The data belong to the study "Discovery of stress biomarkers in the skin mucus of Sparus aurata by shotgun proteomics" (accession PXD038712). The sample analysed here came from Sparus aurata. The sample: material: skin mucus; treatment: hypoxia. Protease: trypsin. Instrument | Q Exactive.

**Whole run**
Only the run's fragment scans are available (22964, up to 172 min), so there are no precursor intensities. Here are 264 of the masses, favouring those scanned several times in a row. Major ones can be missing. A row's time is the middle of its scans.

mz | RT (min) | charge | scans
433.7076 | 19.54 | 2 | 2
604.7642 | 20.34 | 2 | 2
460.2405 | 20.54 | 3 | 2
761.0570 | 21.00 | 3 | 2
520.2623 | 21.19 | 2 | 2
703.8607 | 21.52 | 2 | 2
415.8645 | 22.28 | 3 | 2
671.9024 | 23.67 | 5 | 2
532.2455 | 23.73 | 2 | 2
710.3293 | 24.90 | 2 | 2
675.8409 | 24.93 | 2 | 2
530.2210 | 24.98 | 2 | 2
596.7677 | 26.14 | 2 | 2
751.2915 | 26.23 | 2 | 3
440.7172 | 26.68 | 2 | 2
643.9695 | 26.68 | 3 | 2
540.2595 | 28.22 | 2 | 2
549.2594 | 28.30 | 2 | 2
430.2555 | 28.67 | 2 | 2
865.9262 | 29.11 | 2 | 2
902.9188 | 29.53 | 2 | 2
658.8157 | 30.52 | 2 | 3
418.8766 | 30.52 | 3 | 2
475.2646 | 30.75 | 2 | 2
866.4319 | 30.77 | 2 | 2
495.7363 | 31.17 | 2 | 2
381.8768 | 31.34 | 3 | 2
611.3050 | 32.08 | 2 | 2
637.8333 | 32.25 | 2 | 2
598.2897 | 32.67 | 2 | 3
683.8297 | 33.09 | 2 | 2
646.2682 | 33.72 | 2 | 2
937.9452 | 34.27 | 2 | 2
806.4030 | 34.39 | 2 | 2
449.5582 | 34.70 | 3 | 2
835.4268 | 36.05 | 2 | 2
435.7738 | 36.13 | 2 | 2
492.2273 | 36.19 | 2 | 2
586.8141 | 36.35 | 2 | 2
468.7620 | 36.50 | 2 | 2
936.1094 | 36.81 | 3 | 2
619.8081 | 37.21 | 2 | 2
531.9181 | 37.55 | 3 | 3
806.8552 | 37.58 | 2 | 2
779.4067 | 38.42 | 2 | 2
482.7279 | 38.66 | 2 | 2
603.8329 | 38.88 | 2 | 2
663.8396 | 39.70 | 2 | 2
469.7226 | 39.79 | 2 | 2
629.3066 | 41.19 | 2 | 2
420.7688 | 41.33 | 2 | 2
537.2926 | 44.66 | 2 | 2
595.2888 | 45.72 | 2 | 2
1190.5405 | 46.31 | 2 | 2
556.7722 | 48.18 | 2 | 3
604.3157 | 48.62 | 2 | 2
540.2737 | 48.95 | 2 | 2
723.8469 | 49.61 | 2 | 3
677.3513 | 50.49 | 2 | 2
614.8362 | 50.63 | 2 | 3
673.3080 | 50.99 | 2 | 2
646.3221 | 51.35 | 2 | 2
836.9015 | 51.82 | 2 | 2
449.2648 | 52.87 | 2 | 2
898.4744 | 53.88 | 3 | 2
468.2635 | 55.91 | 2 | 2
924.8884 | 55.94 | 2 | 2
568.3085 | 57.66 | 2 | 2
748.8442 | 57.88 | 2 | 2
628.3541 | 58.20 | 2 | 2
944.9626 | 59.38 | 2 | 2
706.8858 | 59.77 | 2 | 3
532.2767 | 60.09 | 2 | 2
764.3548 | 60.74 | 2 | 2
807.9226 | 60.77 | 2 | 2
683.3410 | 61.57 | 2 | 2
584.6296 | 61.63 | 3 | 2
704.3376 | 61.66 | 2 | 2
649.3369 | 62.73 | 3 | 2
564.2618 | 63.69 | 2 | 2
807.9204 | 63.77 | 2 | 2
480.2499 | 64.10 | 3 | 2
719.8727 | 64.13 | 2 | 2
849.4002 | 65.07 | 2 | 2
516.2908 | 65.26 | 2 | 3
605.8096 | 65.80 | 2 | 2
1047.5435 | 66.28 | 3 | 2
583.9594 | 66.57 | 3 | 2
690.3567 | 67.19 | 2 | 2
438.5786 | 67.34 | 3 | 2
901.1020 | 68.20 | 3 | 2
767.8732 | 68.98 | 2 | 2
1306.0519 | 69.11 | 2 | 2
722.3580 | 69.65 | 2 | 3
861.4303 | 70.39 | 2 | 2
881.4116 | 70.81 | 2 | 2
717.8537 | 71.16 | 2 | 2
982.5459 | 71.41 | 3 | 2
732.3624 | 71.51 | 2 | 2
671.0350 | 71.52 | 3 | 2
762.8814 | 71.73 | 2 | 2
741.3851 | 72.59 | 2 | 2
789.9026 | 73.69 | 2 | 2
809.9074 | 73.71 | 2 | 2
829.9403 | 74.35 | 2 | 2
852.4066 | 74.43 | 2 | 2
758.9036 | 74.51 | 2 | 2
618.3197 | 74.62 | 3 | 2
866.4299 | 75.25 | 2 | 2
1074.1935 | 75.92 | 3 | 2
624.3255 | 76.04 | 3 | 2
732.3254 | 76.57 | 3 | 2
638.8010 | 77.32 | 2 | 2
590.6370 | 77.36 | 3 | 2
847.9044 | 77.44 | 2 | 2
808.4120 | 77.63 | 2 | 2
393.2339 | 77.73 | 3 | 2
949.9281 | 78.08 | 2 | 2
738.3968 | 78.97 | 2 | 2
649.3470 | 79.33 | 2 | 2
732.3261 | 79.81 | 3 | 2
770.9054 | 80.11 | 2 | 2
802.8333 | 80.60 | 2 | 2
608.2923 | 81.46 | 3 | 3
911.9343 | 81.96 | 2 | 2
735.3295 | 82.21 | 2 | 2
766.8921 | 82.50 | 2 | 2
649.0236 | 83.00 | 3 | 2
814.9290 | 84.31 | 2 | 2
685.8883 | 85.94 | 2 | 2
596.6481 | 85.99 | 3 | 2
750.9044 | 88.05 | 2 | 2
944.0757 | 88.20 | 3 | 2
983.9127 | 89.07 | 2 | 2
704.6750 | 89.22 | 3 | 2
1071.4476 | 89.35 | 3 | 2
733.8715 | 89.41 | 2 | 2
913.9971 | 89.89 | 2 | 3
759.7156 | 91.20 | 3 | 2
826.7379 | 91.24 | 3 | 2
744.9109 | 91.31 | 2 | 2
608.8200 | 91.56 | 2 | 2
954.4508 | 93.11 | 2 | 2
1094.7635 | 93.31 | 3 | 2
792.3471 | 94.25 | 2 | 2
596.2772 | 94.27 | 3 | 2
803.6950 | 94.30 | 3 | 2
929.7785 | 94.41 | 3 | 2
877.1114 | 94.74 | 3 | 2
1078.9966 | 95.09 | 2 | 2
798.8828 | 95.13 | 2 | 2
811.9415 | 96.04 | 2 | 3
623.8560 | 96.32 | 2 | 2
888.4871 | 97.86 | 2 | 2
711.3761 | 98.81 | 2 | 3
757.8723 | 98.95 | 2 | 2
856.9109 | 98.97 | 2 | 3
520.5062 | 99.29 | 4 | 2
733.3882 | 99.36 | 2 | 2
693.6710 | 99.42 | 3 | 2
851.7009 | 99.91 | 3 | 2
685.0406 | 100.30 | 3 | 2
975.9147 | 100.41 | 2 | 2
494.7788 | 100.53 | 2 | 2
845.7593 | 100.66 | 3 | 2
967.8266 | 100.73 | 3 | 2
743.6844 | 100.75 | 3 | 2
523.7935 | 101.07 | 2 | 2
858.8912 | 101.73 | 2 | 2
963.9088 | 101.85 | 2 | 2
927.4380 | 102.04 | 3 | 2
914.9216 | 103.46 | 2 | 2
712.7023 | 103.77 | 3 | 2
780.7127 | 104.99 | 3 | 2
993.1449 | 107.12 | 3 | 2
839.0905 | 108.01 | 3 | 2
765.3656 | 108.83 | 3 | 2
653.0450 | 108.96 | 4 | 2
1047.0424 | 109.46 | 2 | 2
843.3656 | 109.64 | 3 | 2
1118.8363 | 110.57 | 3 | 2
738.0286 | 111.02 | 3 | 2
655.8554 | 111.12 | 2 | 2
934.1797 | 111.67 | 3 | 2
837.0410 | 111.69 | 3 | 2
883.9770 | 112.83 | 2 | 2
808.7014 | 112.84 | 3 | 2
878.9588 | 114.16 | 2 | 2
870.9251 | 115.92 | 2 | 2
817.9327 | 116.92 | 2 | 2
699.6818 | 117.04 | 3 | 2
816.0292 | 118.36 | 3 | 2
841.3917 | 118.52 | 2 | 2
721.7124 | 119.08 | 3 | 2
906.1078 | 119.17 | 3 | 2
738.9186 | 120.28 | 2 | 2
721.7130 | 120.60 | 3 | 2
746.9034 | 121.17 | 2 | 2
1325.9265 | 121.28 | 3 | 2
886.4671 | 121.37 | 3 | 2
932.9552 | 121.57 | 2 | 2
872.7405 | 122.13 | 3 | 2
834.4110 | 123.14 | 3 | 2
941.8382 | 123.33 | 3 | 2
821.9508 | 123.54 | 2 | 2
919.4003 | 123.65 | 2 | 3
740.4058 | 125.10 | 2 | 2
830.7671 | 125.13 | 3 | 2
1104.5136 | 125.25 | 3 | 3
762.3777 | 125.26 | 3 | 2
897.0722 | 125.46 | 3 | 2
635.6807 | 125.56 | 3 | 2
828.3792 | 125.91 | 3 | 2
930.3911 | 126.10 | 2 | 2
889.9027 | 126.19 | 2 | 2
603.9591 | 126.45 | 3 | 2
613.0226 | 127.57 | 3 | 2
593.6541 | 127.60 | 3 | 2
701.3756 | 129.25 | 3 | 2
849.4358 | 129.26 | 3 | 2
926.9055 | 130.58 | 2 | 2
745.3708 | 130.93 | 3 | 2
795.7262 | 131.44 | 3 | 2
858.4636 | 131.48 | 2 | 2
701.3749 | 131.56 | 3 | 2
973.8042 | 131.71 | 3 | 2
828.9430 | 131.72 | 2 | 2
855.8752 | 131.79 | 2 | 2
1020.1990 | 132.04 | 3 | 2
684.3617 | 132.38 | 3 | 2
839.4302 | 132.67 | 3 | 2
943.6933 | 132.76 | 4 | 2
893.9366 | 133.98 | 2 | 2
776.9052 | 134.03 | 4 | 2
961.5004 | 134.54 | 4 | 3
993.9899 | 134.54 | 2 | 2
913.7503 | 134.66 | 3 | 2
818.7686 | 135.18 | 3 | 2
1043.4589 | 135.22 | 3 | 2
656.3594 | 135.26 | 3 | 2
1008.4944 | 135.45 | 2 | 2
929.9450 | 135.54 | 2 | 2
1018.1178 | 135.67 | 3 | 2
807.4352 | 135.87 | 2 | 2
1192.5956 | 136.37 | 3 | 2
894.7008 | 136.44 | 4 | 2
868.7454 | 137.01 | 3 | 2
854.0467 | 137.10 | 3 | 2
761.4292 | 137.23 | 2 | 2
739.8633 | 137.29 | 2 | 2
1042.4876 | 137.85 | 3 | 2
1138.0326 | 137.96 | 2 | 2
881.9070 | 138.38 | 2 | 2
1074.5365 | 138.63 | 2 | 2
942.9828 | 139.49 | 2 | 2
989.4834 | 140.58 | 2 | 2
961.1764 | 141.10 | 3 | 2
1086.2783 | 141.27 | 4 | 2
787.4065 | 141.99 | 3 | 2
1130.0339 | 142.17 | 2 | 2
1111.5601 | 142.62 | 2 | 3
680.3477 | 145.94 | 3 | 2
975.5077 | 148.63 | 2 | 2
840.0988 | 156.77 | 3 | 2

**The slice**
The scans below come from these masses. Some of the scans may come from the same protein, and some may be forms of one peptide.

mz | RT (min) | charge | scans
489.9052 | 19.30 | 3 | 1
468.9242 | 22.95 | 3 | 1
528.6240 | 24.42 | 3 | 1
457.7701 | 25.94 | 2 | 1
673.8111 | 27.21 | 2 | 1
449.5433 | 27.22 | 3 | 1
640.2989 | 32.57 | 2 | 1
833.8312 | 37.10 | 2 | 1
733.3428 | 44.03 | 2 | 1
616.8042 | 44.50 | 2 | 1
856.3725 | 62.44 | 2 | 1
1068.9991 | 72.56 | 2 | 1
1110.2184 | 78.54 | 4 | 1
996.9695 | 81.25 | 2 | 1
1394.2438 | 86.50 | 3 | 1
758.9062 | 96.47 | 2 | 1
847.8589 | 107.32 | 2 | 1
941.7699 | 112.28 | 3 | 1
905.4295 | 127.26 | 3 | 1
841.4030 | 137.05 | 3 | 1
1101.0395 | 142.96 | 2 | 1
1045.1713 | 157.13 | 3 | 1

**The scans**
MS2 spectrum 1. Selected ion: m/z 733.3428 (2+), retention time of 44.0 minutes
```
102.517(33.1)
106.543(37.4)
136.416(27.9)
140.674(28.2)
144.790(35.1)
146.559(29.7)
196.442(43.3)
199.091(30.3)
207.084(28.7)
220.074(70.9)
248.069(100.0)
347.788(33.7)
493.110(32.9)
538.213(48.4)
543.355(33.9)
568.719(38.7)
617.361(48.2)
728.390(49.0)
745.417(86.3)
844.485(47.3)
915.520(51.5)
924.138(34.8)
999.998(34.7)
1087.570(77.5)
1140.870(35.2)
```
Candidate: C(cam)SMGDAVQTGQALK 0.90
Source protein: Mannose-6-phosphate isomerase (MPI, A0A671X7M3)
Labelled peaks: 248.069 (b2), 745.417 (y7), 1087.570 (y11), 220.074 (a2), 915.520 (y9), 728.390 (y7-NH3), 617.361 (y6), 844.485 (y8)

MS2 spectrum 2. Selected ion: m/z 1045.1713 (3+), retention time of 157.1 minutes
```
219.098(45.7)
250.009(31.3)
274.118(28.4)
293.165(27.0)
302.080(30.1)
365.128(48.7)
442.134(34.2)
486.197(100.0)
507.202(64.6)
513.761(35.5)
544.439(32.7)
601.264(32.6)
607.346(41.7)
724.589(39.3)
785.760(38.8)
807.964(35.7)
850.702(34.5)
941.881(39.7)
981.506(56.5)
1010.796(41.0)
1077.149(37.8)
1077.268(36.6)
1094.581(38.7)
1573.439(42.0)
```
Candidate: GFC(cam)AAPSWDPVTGWGTPNYPELLATLLAE 0.60
Source protein: Tripeptidyl-peptidase 1 (TPP1, A0A671XNG4), if the peptide is right
Labelled peaks: 507.202 (b5), 365.128 (b3), 219.098 (y2)

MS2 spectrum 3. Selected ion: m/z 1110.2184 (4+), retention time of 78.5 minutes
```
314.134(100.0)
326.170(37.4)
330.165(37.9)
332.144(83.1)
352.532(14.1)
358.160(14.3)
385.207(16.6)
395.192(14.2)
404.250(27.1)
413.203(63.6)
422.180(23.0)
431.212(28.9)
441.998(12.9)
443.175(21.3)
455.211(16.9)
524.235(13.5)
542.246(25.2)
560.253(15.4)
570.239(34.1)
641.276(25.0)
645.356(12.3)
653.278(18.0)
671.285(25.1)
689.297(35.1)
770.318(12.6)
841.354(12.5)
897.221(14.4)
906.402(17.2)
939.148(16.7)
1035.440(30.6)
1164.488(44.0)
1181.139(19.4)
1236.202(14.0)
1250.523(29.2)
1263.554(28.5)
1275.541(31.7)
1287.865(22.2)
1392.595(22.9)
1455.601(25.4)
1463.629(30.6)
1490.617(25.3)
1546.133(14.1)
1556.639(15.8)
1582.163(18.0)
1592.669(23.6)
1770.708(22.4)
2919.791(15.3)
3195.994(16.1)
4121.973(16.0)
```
Candidate: TETVEEPIDEDAEATEEPEKETDEEEAEVEEEEEDKEK 0.90
Source protein: Endoplasmin (HSP90B1, A0A671XH81)
Labelled peaks: 314.134 (b3-H2O), 332.144 (b3), 413.203 (b4-H2O), 1164.488 (y9), 330.165 (int ETV), 326.170 (int PID), 689.297 (b6), 570.239 (int PIDED), 1275.541 (y21^2+), 1035.440 (y8), 1463.629 (y12), 1250.523 (y32^3+), 431.212 (b4), 1263.554 (y10), 404.250 (y3), 1490.617 (y25^2+), 542.246 (b5-H2O), 671.285 (b6-H2O), 641.276 (int PIDEDA), 1592.669 (y13), 1392.595 (y11), 906.402 (y7), 455.211 (int VEEP), 560.253 (b5), 358.160 (int VEE), 1546.133 (y26-H2O^2+)

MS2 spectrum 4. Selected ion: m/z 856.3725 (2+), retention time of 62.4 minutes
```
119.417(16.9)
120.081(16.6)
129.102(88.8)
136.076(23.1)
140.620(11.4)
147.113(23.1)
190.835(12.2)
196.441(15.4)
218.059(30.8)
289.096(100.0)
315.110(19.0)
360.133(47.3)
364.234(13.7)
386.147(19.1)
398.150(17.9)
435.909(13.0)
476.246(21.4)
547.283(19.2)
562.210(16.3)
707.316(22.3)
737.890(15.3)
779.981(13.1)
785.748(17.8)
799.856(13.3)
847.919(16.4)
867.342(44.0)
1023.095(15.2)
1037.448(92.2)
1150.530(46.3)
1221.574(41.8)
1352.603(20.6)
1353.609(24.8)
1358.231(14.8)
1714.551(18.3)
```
Candidate: C(cam)GAAMALGIC(cam)C(cam)AGTGNK 0.99
Source protein: 26S proteasome non-ATPase regulatory subunit 1 (PSMD1, A0A671Z486)
Labelled peaks: 289.096 (b3), 1037.448 (y10), 129.102 (y1-H2O), 360.133 (b4), 1150.530 (y11), 867.342 (y8), 1221.574 (y12), 218.059 (b2), 1353.609 (y13 M+1), 147.113 (y1), 707.316 (y7), 476.246 (y5), 1352.603 (y13), 547.283 (y6), 562.210 (b6)

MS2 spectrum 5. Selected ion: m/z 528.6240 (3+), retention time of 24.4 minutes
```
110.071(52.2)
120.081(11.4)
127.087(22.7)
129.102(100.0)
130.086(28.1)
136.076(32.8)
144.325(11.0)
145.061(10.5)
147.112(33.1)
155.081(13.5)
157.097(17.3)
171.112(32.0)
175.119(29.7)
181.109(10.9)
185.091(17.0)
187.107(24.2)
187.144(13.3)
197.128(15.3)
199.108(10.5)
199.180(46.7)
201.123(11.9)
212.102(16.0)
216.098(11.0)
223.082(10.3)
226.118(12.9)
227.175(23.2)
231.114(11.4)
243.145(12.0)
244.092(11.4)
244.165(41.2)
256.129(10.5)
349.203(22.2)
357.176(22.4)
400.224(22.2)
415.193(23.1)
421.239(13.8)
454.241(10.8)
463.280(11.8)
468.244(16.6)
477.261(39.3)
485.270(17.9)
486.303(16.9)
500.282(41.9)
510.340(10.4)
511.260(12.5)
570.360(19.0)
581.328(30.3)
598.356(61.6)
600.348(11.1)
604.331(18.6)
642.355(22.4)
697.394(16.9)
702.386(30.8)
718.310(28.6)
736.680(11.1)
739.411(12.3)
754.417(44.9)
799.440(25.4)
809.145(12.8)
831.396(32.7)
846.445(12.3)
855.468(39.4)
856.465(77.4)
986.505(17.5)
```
Candidate: KIENIMTGPNNKPK 0.99
Source protein: Peptidyl-prolyl cis-trans isomerase (PPIH, A0A671TJ79)
Labelled peaks: 129.102 (y1-H2O), 598.356 (b5), 754.417 (y7), 244.165 (y2), 855.468 (y8), 147.112 (y1), 581.328 (b5-NH3), 130.086 (y1-NH3), 357.176 (int IEN), 349.203 (y6^2+), 570.360 (a5), 485.270 (b4), 986.505 (y9), 486.303 (y4), 697.394 (y6), 468.244 (b4-NH3), 600.348 (y5), 454.241 (int PNNK), 256.129 (int TGP)

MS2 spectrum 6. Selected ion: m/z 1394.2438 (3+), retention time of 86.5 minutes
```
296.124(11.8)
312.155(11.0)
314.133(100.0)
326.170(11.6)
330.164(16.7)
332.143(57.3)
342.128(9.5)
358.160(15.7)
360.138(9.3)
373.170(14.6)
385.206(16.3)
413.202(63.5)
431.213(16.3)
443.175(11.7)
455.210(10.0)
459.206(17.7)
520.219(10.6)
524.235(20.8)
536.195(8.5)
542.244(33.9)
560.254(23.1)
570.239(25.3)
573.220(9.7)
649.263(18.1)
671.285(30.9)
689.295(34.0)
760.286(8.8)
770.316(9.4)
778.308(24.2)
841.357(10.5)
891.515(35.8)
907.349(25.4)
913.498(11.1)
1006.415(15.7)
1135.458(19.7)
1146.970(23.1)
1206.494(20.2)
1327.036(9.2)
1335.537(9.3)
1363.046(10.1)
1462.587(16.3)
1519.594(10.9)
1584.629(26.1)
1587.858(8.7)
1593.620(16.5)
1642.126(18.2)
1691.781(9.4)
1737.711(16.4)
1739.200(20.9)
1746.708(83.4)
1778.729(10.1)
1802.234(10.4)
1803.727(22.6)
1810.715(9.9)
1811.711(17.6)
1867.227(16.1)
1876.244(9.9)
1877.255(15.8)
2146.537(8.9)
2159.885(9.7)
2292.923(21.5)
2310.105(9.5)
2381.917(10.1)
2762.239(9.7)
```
Against scan 3, the neutral mass is about 257.13 Da lighter. The peaks in common include scan 3's b3, b4, b5 and b6. Shifted by that mass: that scan's y7 to 649.263 (y5 here), y8 to 778.308 (y6 here), y9 to 907.349 (y7 here), y10 to 1006.415 (y8 here), y11 to 1135.458 (y9 here).
Candidate: TETVEEPIDEDAEATEEPEKETDEEEAEVEEEEEDK 0.90
Source protein: Endoplasmin (HSP90B1, A0A671XH81)
Labelled peaks: 314.133 (b3-H2O), 1746.708 (y30^2+), 413.202 (b4-H2O), 332.143 (b3), 689.295 (b6), 542.244 (b5-H2O), 671.285 (b6-H2O), 907.349 (y7), 570.239 (int PIDED), 778.308 (y6), 1146.970 (y19^2+), 560.254 (b5), 2292.923 (y19), 1206.494 (y10), 1135.458 (y9), 649.263 (y5), 459.206 (int ETVE), 330.164 (int ETV), 1593.620 (y13), 1737.711 (y30-H2O^2+), 431.213 (b4), 1867.227 (y32-NH3^2+), 1006.415 (y8), 358.160 (int VEE), 373.170 (y3-H2O), 326.170 (int PID), 312.155 (int ETV-H2O), 1519.594 (y26^2+), 520.219 (y4), 1802.234 (y31-H2O^2+), 455.210 (int VEEP), 342.128 (int TEE-H2O), 360.138 (int TEE), 1335.537 (y11)

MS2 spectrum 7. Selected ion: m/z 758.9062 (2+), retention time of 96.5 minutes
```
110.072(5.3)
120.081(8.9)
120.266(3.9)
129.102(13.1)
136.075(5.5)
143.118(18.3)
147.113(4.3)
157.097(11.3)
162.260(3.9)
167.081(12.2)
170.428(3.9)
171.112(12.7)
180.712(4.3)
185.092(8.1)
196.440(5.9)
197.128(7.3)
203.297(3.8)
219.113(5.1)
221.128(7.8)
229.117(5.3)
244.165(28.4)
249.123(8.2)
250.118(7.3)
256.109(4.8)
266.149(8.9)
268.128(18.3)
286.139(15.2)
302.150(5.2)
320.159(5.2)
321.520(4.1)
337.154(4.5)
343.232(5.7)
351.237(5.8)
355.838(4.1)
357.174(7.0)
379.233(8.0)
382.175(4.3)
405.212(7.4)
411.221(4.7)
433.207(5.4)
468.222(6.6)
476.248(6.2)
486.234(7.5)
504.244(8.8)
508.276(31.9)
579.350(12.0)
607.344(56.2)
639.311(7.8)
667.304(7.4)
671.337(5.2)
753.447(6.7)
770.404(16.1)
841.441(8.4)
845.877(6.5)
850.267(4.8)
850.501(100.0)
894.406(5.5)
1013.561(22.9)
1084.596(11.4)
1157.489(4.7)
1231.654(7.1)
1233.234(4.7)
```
Candidate: PSTFAYPPALEVPK 0.99
Source protein: 26S proteasome non-ATPase regulatory subunit 1 (PSMD1, A0A671Z486)
Labelled peaks: 850.501 (y8), 607.344 (int PPALEV), 508.276 (int PPALE), 244.165 (y2), 1013.561 (y9), 268.128 (b3-H2O), 286.139 (b3), 129.102 (y1-H2O), 167.081 (b2-H2O), 1084.596 (y10), 157.097 (a2), 120.081 (imm F), 266.149 (int PPA), 504.244 (b5), 249.123 (int TF), 185.092 (b2), 379.233 (int PPAL), 221.128 (int TF-CO), 639.311 (a6), 486.234 (b5-H2O), 405.212 (a4), 667.304 (b6), 197.128 (int VP), 753.447 (y7), 476.248 (a5), 343.232 (y3), 136.075 (imm Y), 433.207 (b4), 229.117 (int EV), 320.159 (int TFA), 302.150 (int TFA-H2O), 219.113 (int FA), 411.221 (int PALE), 382.175 (int FAY), 147.113 (y1)

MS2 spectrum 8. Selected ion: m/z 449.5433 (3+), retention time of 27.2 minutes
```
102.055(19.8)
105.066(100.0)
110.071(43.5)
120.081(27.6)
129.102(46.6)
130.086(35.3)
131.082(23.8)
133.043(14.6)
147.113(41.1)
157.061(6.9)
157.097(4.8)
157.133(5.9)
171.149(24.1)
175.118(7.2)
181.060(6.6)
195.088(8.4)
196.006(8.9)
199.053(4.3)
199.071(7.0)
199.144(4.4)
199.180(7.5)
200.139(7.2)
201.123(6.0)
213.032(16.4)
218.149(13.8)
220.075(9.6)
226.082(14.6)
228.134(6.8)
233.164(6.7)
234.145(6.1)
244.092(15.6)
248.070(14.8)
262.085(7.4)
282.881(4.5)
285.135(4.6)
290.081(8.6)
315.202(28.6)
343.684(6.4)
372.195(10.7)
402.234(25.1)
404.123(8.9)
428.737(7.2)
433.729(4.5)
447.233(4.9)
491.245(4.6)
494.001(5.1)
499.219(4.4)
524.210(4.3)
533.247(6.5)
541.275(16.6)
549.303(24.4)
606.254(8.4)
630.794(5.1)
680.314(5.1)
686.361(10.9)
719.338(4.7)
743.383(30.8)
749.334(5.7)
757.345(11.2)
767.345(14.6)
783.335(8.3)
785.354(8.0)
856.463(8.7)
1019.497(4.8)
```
Candidate: SC(cam)ENLGHFSPAK 0.99
Source protein: Aminoacyl tRNA synthetase complex interacting multifunctional protein 2 (AIMP2, A0A671XE01)
Labelled peaks: 129.102 (y1-H2O), 110.071 (imm H), 147.113 (y1), 130.086 (y1-NH3), 743.383 (y7), 315.202 (y3), 120.081 (imm F), 402.234 (y4), 549.303 (y5), 102.055 (imm E), 541.275 (y10-H2O^2+), 244.092 (int EN), 248.070 (b2), 133.043 (imm C(cam)), 226.082 (int EN-H2O), 218.149 (y2), 686.361 (y6), 372.195 (y7^2+), 220.075 (a2), 404.123 (int C(cam)EN), 856.463 (y8), 290.081 (int C(cam)E), 195.088 (int GH), 262.085 (int C(cam)E-CO), 428.737 (y8^2+), 200.139 (y2-H2O), 228.134 (int NL), 343.684 (y6^2+), 201.123 (y2-NH3), 285.135 (int HF)

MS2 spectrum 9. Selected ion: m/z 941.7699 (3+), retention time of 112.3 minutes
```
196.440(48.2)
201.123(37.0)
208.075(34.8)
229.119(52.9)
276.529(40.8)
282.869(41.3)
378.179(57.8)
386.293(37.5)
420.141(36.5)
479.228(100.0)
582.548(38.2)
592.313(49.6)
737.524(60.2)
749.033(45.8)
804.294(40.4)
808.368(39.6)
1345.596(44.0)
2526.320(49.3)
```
Candidate: HSAPGLLSMANSGPGTNGC(cam)QFFITC(cam)AK 0.60
Source protein: Peptidyl-prolyl cis-trans isomerase (PPIH, A0A671TJ79), if the peptide is right
Labelled peaks: 479.228 (y4), 378.179 (y3), 592.313 (y5), 1345.596 (y11), 201.123 (y2-NH3)

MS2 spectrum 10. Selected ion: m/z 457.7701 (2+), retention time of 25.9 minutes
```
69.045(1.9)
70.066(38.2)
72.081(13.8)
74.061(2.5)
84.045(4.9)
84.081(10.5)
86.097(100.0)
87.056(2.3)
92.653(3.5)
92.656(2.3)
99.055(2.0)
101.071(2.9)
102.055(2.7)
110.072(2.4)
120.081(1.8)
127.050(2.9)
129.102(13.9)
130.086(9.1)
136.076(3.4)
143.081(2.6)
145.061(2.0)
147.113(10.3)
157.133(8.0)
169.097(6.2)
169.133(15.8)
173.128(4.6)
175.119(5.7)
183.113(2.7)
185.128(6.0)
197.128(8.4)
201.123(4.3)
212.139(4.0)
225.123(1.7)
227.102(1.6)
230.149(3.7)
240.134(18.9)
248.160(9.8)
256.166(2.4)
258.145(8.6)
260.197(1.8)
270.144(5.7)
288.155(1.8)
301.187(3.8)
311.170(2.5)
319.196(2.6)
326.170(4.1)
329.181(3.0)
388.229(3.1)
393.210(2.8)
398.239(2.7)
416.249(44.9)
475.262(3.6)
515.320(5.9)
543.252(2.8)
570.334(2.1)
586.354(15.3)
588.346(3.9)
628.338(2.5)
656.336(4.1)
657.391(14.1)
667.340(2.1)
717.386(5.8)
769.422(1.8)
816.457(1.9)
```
Candidate: GSLAAVPATK 0.99
Source protein: acetyl-CoA C-acetyltransferase (ACAT1, A0A671W2S9)
Labelled peaks: 86.097 (imm L/I), 416.249 (y4), 70.066 (imm P), 240.134 (b3-H2O), 169.133 (int VP-CO), 586.354 (y6), 657.391 (y7), 129.102 (y1-H2O), 72.081 (imm V), 84.081 (imm K-NH3), 147.113 (y1), 248.160 (y2), 130.086 (y1-NH3), 258.145 (b3), 197.128 (int VP), 157.133 (int LA-CO), 169.097 (int PA), 185.128 (int LA), 515.320 (y5), 270.144 (int PAT), 173.128 (int SL-CO), 201.123 (int SL), 301.187 (y3-H2O), 230.149 (a3), 329.181 (b4), 127.050 (b2-H2O), 183.113 (int SL-H2O), 398.239 (y4-H2O), 319.196 (y3), 143.081 (int AA), 74.061 (imm T), 311.170 (b4-H2O), 256.166 (int LAA), 145.061 (b2)

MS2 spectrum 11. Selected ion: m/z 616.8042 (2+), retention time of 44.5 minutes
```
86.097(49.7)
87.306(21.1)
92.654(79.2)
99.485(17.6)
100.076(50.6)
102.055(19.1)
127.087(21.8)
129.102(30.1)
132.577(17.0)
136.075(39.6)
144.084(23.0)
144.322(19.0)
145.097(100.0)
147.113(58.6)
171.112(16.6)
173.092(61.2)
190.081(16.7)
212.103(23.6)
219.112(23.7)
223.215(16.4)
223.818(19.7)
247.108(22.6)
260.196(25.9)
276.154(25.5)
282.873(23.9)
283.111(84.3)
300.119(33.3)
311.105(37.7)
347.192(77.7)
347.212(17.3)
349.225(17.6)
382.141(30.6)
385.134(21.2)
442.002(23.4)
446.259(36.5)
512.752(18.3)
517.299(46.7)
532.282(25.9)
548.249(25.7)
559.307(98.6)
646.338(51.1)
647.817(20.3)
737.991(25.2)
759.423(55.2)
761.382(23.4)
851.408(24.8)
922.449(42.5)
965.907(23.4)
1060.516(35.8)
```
Candidate: ATGDELEAVAEK 0.99
Source protein: Nascent polypeptide associated complex subunit alpha (ptges3b, A0A671VWV0)
Labelled peaks: 145.097 (a2), 347.192 (y3), 173.092 (b2), 147.113 (y1), 759.423 (y7), 646.338 (y6), 86.097 (imm L/I), 517.299 (y5), 446.259 (y4), 1060.516 (y10), 129.102 (y1-H2O), 276.154 (y2), 212.103 (b3-H2O), 102.055 (imm E)
Probably co-isolated: M(ox)YAYEPSDIK (2+, m/z 616.78): 260.196 (y2), 311.105 (b2), 382.141 (b3), 559.307 (y5), 851.408 (y7), 922.449 (y8)

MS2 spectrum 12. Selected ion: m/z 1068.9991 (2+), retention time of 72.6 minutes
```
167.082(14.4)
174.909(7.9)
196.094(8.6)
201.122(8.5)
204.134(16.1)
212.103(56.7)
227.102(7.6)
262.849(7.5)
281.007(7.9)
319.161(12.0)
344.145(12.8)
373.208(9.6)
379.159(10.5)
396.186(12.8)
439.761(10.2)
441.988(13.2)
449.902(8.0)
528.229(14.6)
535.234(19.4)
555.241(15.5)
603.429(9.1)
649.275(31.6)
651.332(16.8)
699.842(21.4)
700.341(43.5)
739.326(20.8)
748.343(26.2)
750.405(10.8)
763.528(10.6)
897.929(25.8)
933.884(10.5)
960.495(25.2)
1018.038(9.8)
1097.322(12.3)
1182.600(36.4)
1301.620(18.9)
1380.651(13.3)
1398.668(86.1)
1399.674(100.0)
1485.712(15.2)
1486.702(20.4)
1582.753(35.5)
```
Candidate: IDDPNPSPPEDVIVNSEDGK 0.99
Source protein: Nascent polypeptide associated complex subunit alpha (ptges3b, A0A671VWV0)
Labelled peaks: 1399.674 (y13 M+1), 1398.668 (y13), 212.103 (int PN), 1582.753 (y15), 649.275 (y6), 748.343 (y7), 960.495 (y9), 699.842 (y13^2+), 739.326 (b7), 535.234 (y5), 1301.620 (y12), 651.332 (int PPEDVI), 204.134 (y2), 555.241 (b5), 1485.712 (y14), 1380.651 (y13-H2O), 344.145 (b3), 396.186 (int PNPS), 319.161 (y3), 201.122 (a2), 227.102 (int PE)

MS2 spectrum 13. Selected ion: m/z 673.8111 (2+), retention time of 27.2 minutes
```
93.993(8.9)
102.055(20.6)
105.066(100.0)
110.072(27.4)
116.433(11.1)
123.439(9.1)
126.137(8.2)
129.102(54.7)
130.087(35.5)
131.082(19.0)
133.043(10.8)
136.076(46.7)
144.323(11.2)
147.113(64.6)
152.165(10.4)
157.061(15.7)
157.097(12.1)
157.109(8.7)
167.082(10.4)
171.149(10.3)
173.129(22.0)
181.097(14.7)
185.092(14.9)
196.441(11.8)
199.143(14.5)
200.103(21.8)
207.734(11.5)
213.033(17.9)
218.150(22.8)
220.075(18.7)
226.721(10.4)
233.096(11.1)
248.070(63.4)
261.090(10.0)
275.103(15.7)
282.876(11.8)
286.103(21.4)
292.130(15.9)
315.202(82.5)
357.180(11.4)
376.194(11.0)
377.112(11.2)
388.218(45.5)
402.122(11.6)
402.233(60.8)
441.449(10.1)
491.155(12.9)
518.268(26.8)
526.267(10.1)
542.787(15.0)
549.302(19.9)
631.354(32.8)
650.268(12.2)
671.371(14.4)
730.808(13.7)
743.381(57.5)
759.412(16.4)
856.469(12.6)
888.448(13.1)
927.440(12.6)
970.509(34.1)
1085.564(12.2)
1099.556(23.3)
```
Same neutral mass as scan 8, at another charge and at about the same time. Recurring here: that scan's b2, y1, y2, y3, y4, y5, y7 and y8.
Candidate: SC(cam)ENLGHFSPAK 0.99
Source protein: Aminoacyl tRNA synthetase complex interacting multifunctional protein 2 (AIMP2, A0A671XE01)
Labelled peaks: 315.202 (y3), 147.113 (y1), 248.070 (b2), 402.233 (y4), 743.381 (y7), 129.102 (y1-H2O), 130.087 (y1-NH3), 970.509 (y9), 110.072 (imm H), 1099.556 (y10), 218.150 (y2), 102.055 (imm E), 549.302 (y5), 220.075 (a2), 491.155 (b4), 856.469 (y8), 377.112 (b3), 133.043 (imm C(cam))

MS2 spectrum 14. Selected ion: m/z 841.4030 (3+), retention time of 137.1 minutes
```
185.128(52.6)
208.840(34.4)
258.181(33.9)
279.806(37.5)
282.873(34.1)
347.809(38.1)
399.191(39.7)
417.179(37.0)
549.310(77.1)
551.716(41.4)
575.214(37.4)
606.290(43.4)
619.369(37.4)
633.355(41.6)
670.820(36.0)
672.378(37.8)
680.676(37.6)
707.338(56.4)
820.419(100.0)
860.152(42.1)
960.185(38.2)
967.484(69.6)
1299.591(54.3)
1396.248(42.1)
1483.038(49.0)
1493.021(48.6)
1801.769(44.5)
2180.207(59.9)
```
Candidate: LAVGGLLGDGEDDAGSQFLTGC(cam)LEK 0.60
Source protein: Sex hormone-binding globulin (shbg, A0A671VTK7), if the peptide is right
Labelled peaks: 820.419 (y7), 967.484 (y8), 707.338 (y6), 185.128 (b2), 606.290 (y5)

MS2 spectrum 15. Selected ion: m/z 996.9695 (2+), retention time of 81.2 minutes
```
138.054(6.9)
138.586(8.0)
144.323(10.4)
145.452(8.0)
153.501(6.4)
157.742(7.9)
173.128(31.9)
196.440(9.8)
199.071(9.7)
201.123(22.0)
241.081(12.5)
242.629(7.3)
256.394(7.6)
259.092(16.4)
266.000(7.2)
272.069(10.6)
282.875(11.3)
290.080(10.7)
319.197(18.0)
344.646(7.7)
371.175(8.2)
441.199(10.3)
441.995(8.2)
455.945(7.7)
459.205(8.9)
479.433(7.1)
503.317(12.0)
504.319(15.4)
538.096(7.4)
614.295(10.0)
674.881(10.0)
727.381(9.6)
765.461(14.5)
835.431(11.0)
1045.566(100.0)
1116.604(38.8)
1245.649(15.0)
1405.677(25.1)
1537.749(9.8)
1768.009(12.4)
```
Candidate: SLEEEC(cam)EAPLC(cam)TAALTAK 0.99
Source protein: Protein phosphatase 1 regulatory subunit 21 (PPP1R21, A0A671YQL8)
Labelled peaks: 1045.566 (y10), 1116.604 (y11), 173.128 (a2), 1405.677 (y13), 201.123 (b2), 319.197 (y3), 259.092 (int EE), 1245.649 (y12), 241.081 (int EE-H2O), 503.317 (y5), 835.431 (y8), 290.080 (int EC(cam)), 272.069 (int EC(cam)-H2O), 441.199 (b4-H2O), 614.295 (int PLC(cam)TAA), 459.205 (b4), 371.175 (int PLC(cam))

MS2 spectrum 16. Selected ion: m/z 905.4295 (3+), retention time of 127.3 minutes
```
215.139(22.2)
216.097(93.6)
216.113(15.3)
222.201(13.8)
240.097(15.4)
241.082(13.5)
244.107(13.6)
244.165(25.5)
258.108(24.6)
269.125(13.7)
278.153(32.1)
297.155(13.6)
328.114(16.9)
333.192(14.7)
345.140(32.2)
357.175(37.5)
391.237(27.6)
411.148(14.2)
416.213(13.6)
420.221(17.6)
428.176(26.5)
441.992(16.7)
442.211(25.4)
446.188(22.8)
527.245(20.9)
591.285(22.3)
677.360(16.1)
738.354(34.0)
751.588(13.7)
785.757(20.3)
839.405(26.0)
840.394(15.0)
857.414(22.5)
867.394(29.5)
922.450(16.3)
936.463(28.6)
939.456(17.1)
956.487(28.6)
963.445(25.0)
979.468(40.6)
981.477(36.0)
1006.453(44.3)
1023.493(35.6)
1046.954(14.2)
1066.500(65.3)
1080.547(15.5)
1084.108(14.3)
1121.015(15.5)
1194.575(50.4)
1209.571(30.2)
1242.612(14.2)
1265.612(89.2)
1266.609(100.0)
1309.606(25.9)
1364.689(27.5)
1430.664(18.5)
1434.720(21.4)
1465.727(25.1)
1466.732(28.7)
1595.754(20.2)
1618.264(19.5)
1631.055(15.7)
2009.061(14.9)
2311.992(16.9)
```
Candidate: LTNSPC(cam)ALVASQYGWSGNMER(cit)IMK 0.90
Source protein: Endoplasmin (HSP90B1, A0A671XH81)
Labelled peaks: 1066.500 (y9), 979.468 (y8), 278.153 (y2), 956.487 (b9), 391.237 (y3), 839.405 (b8-H2O), 1309.606 (y11), 442.211 (int PC(cam)AL), 857.414 (b8), 215.139 (b2), 939.456 (b9-NH3), 922.450 (y7), 677.360 (y5), 840.394 (b8-NH3), 1242.612 (b12), 416.213 (b4)

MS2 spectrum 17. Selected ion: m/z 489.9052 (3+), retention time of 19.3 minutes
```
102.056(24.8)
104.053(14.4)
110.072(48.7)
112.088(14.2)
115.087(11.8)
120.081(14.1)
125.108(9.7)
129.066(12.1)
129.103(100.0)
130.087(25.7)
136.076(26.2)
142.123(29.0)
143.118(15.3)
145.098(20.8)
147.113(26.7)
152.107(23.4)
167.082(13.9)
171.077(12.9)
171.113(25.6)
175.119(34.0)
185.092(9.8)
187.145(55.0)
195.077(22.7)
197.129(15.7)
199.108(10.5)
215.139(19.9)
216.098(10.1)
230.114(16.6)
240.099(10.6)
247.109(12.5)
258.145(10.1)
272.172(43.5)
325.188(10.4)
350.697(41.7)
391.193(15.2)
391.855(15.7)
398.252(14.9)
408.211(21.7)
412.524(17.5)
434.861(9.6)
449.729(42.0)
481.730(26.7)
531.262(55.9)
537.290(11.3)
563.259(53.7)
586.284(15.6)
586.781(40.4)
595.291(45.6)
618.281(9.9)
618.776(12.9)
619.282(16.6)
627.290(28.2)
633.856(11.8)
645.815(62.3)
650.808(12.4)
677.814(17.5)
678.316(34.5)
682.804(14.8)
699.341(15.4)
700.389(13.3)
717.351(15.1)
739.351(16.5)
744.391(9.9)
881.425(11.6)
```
Candidate: LTQYM(ox)DSQGRPR 0.99
Source protein: a variant or close relative of calcium/calmodulin-dependent protein kinase (camk2g, A0A671WWU9)
Labelled peaks: 645.815 (y11-CH4SO^2+), 531.262 (y9-CH4SO^2+), 187.145 (a2), 563.259 (y9^2+), 595.291 (y10-CH4SO^2+), 272.172 (y2), 449.729 (y8-CH4SO^2+), 350.697 (y6^2+), 175.119 (y1), 627.290 (y10^2+), 481.730 (y8^2+), 136.076 (imm Y), 408.211 (y7^2+), 215.139 (b2), 677.814 (y11^2+), 619.282 (y10-NH3^2+ M+1), 197.129 (b2-H2O), 104.053 (imm M), 112.088 (imm R-NH3), 700.389 (y6), 618.776 (y10-NH3^2+), 325.188 (b3-H2O), 618.281 (y10-H2O^2+)

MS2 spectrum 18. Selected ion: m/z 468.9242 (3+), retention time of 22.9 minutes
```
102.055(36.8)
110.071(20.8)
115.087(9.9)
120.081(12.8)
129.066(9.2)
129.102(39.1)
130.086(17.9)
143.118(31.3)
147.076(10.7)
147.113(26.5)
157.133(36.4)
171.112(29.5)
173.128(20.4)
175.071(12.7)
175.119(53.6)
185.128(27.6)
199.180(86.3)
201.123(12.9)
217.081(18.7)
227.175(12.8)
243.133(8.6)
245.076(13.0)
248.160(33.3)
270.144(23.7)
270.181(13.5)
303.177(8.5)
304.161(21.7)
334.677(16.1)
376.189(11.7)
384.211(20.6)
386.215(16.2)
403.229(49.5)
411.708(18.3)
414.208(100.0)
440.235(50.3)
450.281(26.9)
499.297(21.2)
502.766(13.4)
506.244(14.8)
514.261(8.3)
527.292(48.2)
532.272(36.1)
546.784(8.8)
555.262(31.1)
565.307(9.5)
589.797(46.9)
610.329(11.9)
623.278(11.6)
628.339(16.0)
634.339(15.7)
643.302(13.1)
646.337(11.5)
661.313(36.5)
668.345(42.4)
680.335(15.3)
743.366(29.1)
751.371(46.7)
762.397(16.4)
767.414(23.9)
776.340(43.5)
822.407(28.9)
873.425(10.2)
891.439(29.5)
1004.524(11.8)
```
Candidate: IISSLEQKEETK 0.99
Source protein: 14-3-3 protein epsilon (LOC115593449, A0A671W001)
Labelled peaks: 199.180 (a2), 589.797 (y10^2+), 129.102 (y1-H2O), 102.055 (imm E), 248.160 (y2), 891.439 (y7), 147.113 (y1), 130.086 (y1-NH3), 762.397 (y6), 634.339 (y5), 506.244 (y4), 502.766 (y8^2+), 227.175 (b2), 1004.524 (y8), 646.337 (y11^2+), 873.425 (y7-H2O)
Probably co-isolated: RAGELTDEEVER (3+, m/z 468.56): 175.119 (y1), 304.161 (y2), 403.229 (y3), 414.208 (b4), 527.292 (b5), 532.272 (y4), 628.339 (b6), 661.313 (y5), 743.366 (b7), 776.340 (y6)

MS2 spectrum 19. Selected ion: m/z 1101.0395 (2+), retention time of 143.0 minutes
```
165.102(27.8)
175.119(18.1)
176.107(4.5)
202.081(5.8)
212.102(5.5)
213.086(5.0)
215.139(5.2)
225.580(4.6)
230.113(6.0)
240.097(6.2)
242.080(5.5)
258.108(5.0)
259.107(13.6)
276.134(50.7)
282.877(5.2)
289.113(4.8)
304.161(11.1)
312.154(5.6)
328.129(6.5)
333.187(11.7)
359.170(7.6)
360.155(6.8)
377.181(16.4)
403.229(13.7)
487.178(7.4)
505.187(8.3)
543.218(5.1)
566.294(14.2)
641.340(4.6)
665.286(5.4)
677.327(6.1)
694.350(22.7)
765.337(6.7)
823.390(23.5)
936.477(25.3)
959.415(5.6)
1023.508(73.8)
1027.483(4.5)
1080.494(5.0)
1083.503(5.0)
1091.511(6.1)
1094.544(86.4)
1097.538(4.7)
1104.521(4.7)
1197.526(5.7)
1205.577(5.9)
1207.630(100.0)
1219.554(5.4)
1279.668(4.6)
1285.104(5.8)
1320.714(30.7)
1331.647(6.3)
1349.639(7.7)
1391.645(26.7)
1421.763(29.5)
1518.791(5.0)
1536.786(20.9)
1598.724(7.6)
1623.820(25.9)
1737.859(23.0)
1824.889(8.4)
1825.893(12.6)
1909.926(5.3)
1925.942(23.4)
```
Candidate: FQTSNSDTILASLEQYVER 0.99
Source protein: Endoplasmin (HSP90B1, A0A671XH81)
Labelled peaks: 1207.630 (y10), 1094.544 (y9), 1023.508 (y8), 276.134 (b2), 1320.714 (y11), 1421.763 (y12), 1623.820 (y14), 936.477 (y7), 823.390 (y6), 1925.942 (y17), 1737.859 (y15), 694.350 (y5), 1536.786 (y13), 175.119 (y1), 377.181 (b3), 566.294 (y4), 403.229 (y3), 259.107 (b2-NH3), 1825.893 (y16 M+1), 304.161 (y2), 1824.889 (y16), 359.170 (b3-H2O), 360.155 (b3-NH3), 240.097 (int EQ-H2O), 677.327 (y5-NH3), 230.113 (int QT), 202.081 (int SN), 212.102 (int QT-H2O), 665.286 (b6), 215.139 (int TI), 258.108 (int EQ), 289.113 (int SNS)

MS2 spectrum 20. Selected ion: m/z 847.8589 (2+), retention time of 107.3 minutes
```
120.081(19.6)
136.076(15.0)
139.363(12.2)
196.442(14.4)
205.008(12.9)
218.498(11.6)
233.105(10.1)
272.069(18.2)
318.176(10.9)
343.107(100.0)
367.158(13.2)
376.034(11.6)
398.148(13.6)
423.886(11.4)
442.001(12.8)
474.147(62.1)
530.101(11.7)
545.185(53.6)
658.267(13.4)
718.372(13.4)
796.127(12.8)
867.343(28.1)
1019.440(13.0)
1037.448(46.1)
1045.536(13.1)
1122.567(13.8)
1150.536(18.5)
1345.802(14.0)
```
Candidate: C(pyrocam)GAAMALGIC(cam)C(cam)AGTGNK 0.40
Source protein: 26S proteasome non-ATPase regulatory subunit 1 (PSMD1, A0A671Z486), if the peptide is right
Labelled peaks: 343.107 (b4), 474.147 (b5), 545.185 (b6), 1037.448 (y10), 867.343 (y8), 1150.536 (y11), 272.069 (b3), 658.267 (b7), 1019.440 (y10-H2O), 318.176 (y3)

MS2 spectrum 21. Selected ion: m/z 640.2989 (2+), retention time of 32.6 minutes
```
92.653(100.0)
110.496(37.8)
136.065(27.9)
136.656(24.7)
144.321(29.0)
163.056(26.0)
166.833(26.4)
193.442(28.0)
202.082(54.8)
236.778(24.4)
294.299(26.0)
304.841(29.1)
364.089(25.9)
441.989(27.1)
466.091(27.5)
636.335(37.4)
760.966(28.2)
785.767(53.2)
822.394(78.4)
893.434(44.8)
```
Candidate: GGSGGAAGEGFDVAK 0.90
Source protein: Developmentally-regulated GTP-binding protein 1 (DRG1, A0A671YBN4)
Labelled peaks: 822.394 (y8), 202.082 (b3), 893.434 (y9), 636.335 (y6)

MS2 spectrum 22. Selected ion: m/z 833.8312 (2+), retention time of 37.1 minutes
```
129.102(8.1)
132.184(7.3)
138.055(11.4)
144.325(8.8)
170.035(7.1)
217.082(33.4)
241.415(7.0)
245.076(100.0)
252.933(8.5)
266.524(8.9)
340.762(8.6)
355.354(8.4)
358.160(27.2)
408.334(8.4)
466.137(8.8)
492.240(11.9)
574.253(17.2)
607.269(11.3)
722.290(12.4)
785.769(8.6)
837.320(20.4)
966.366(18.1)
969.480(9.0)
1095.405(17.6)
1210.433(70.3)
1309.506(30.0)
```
Candidate: DEIVDEEDDDESTR 0.99
Source protein: Endoplasmin (HSP90B1, A0A671XH81)
Labelled peaks: 245.076 (b2), 1210.433 (y10), 217.082 (a2), 1309.506 (y11), 358.160 (b3), 837.320 (y7), 966.366 (y8), 1095.405 (y9), 722.290 (y6), 492.240 (y4), 607.269 (y5)

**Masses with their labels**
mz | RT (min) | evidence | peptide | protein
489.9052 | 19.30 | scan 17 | LTQYM(ox)DSQGRPR | a variant or close relative of camk2g
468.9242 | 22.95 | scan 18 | IISSLEQKEETK | 14-3-3 protein epsilon (A0A671W001)
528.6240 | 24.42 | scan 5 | KIENIMTGPNNKPK | PPIH
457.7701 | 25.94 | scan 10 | GSLAAVPATK | ACAT1
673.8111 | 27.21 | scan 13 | SC(cam)ENLGHFSPAK | AIMP2
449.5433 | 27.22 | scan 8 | SC(cam)ENLGHFSPAK | AIMP2
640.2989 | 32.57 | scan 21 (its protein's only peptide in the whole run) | GGSGGAAGEGFDVAK | DRG1 (rests on one peptide)
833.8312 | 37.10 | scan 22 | DEIVDEEDDDESTR | HSP90B1
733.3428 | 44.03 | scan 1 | C(cam)SMGDAVQTGQALK | MPI
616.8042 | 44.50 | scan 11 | ATGDELEAVAEK | ptges3b
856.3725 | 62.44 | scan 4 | C(cam)GAAMALGIC(cam)C(cam)AGTGNK | PSMD1
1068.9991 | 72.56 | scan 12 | IDDPNPSPPEDVIVNSEDGK | ptges3b
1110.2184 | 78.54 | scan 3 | TETVEEPIDEDAEATEEPEKETDEEEAEVEEEEEDKEK | HSP90B1
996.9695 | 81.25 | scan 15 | SLEEEC(cam)EAPLC(cam)TAALTAK | PPP1R21
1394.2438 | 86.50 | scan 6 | TETVEEPIDEDAEATEEPEKETDEEEAEVEEEEEDK | HSP90B1
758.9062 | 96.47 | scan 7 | PSTFAYPPALEVPK | PSMD1
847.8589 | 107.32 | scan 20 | C(pyrocam)GAAMALGIC(cam)C(cam)AGTGNK (only a guess) | PSMD1, if the peptide is right
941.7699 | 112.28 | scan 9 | HSAPGLLSMANSGPGTNGC(cam)QFFITC(cam)AK (uncertain) | PPIH, if the peptide is right
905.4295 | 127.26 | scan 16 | LTNSPC(cam)ALVASQYGWSGNMER(cit)IMK | HSP90B1
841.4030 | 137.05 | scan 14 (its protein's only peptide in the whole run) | LAVGGLLGDGEDDAGSQFLTGC(cam)LEK (uncertain) | shbg, if the peptide is right (rests on one peptide)
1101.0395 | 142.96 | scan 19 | FQTSNSDTILASLEQYVER | HSP90B1
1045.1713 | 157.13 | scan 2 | GFC(cam)AAPSWDPVTGWGTPNYPELLATLLAE (uncertain) | TPP1, if the peptide is right

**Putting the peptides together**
- Scans 3, 6, 16, 19 and 22: 5 peptides of Endoplasmin (HSP90B1, A0A671XH81). These scans cover residues 286-323, 517-535, 645-668 and 788-801 of its 840 residues.
- Scans 4 and 7: 2 peptides of 26S proteasome non-ATPase regulatory subunit 1 (PSMD1, A0A671Z486). These scans cover residues 651-667 and 809-822 of its 961 residues. Scan 20 may belong here too.
- Scans 11 and 12: 2 peptides of Nascent polypeptide associated complex subunit alpha (ptges3b, A0A671VWV0). These scans cover residues 204-235 of its 499 residues.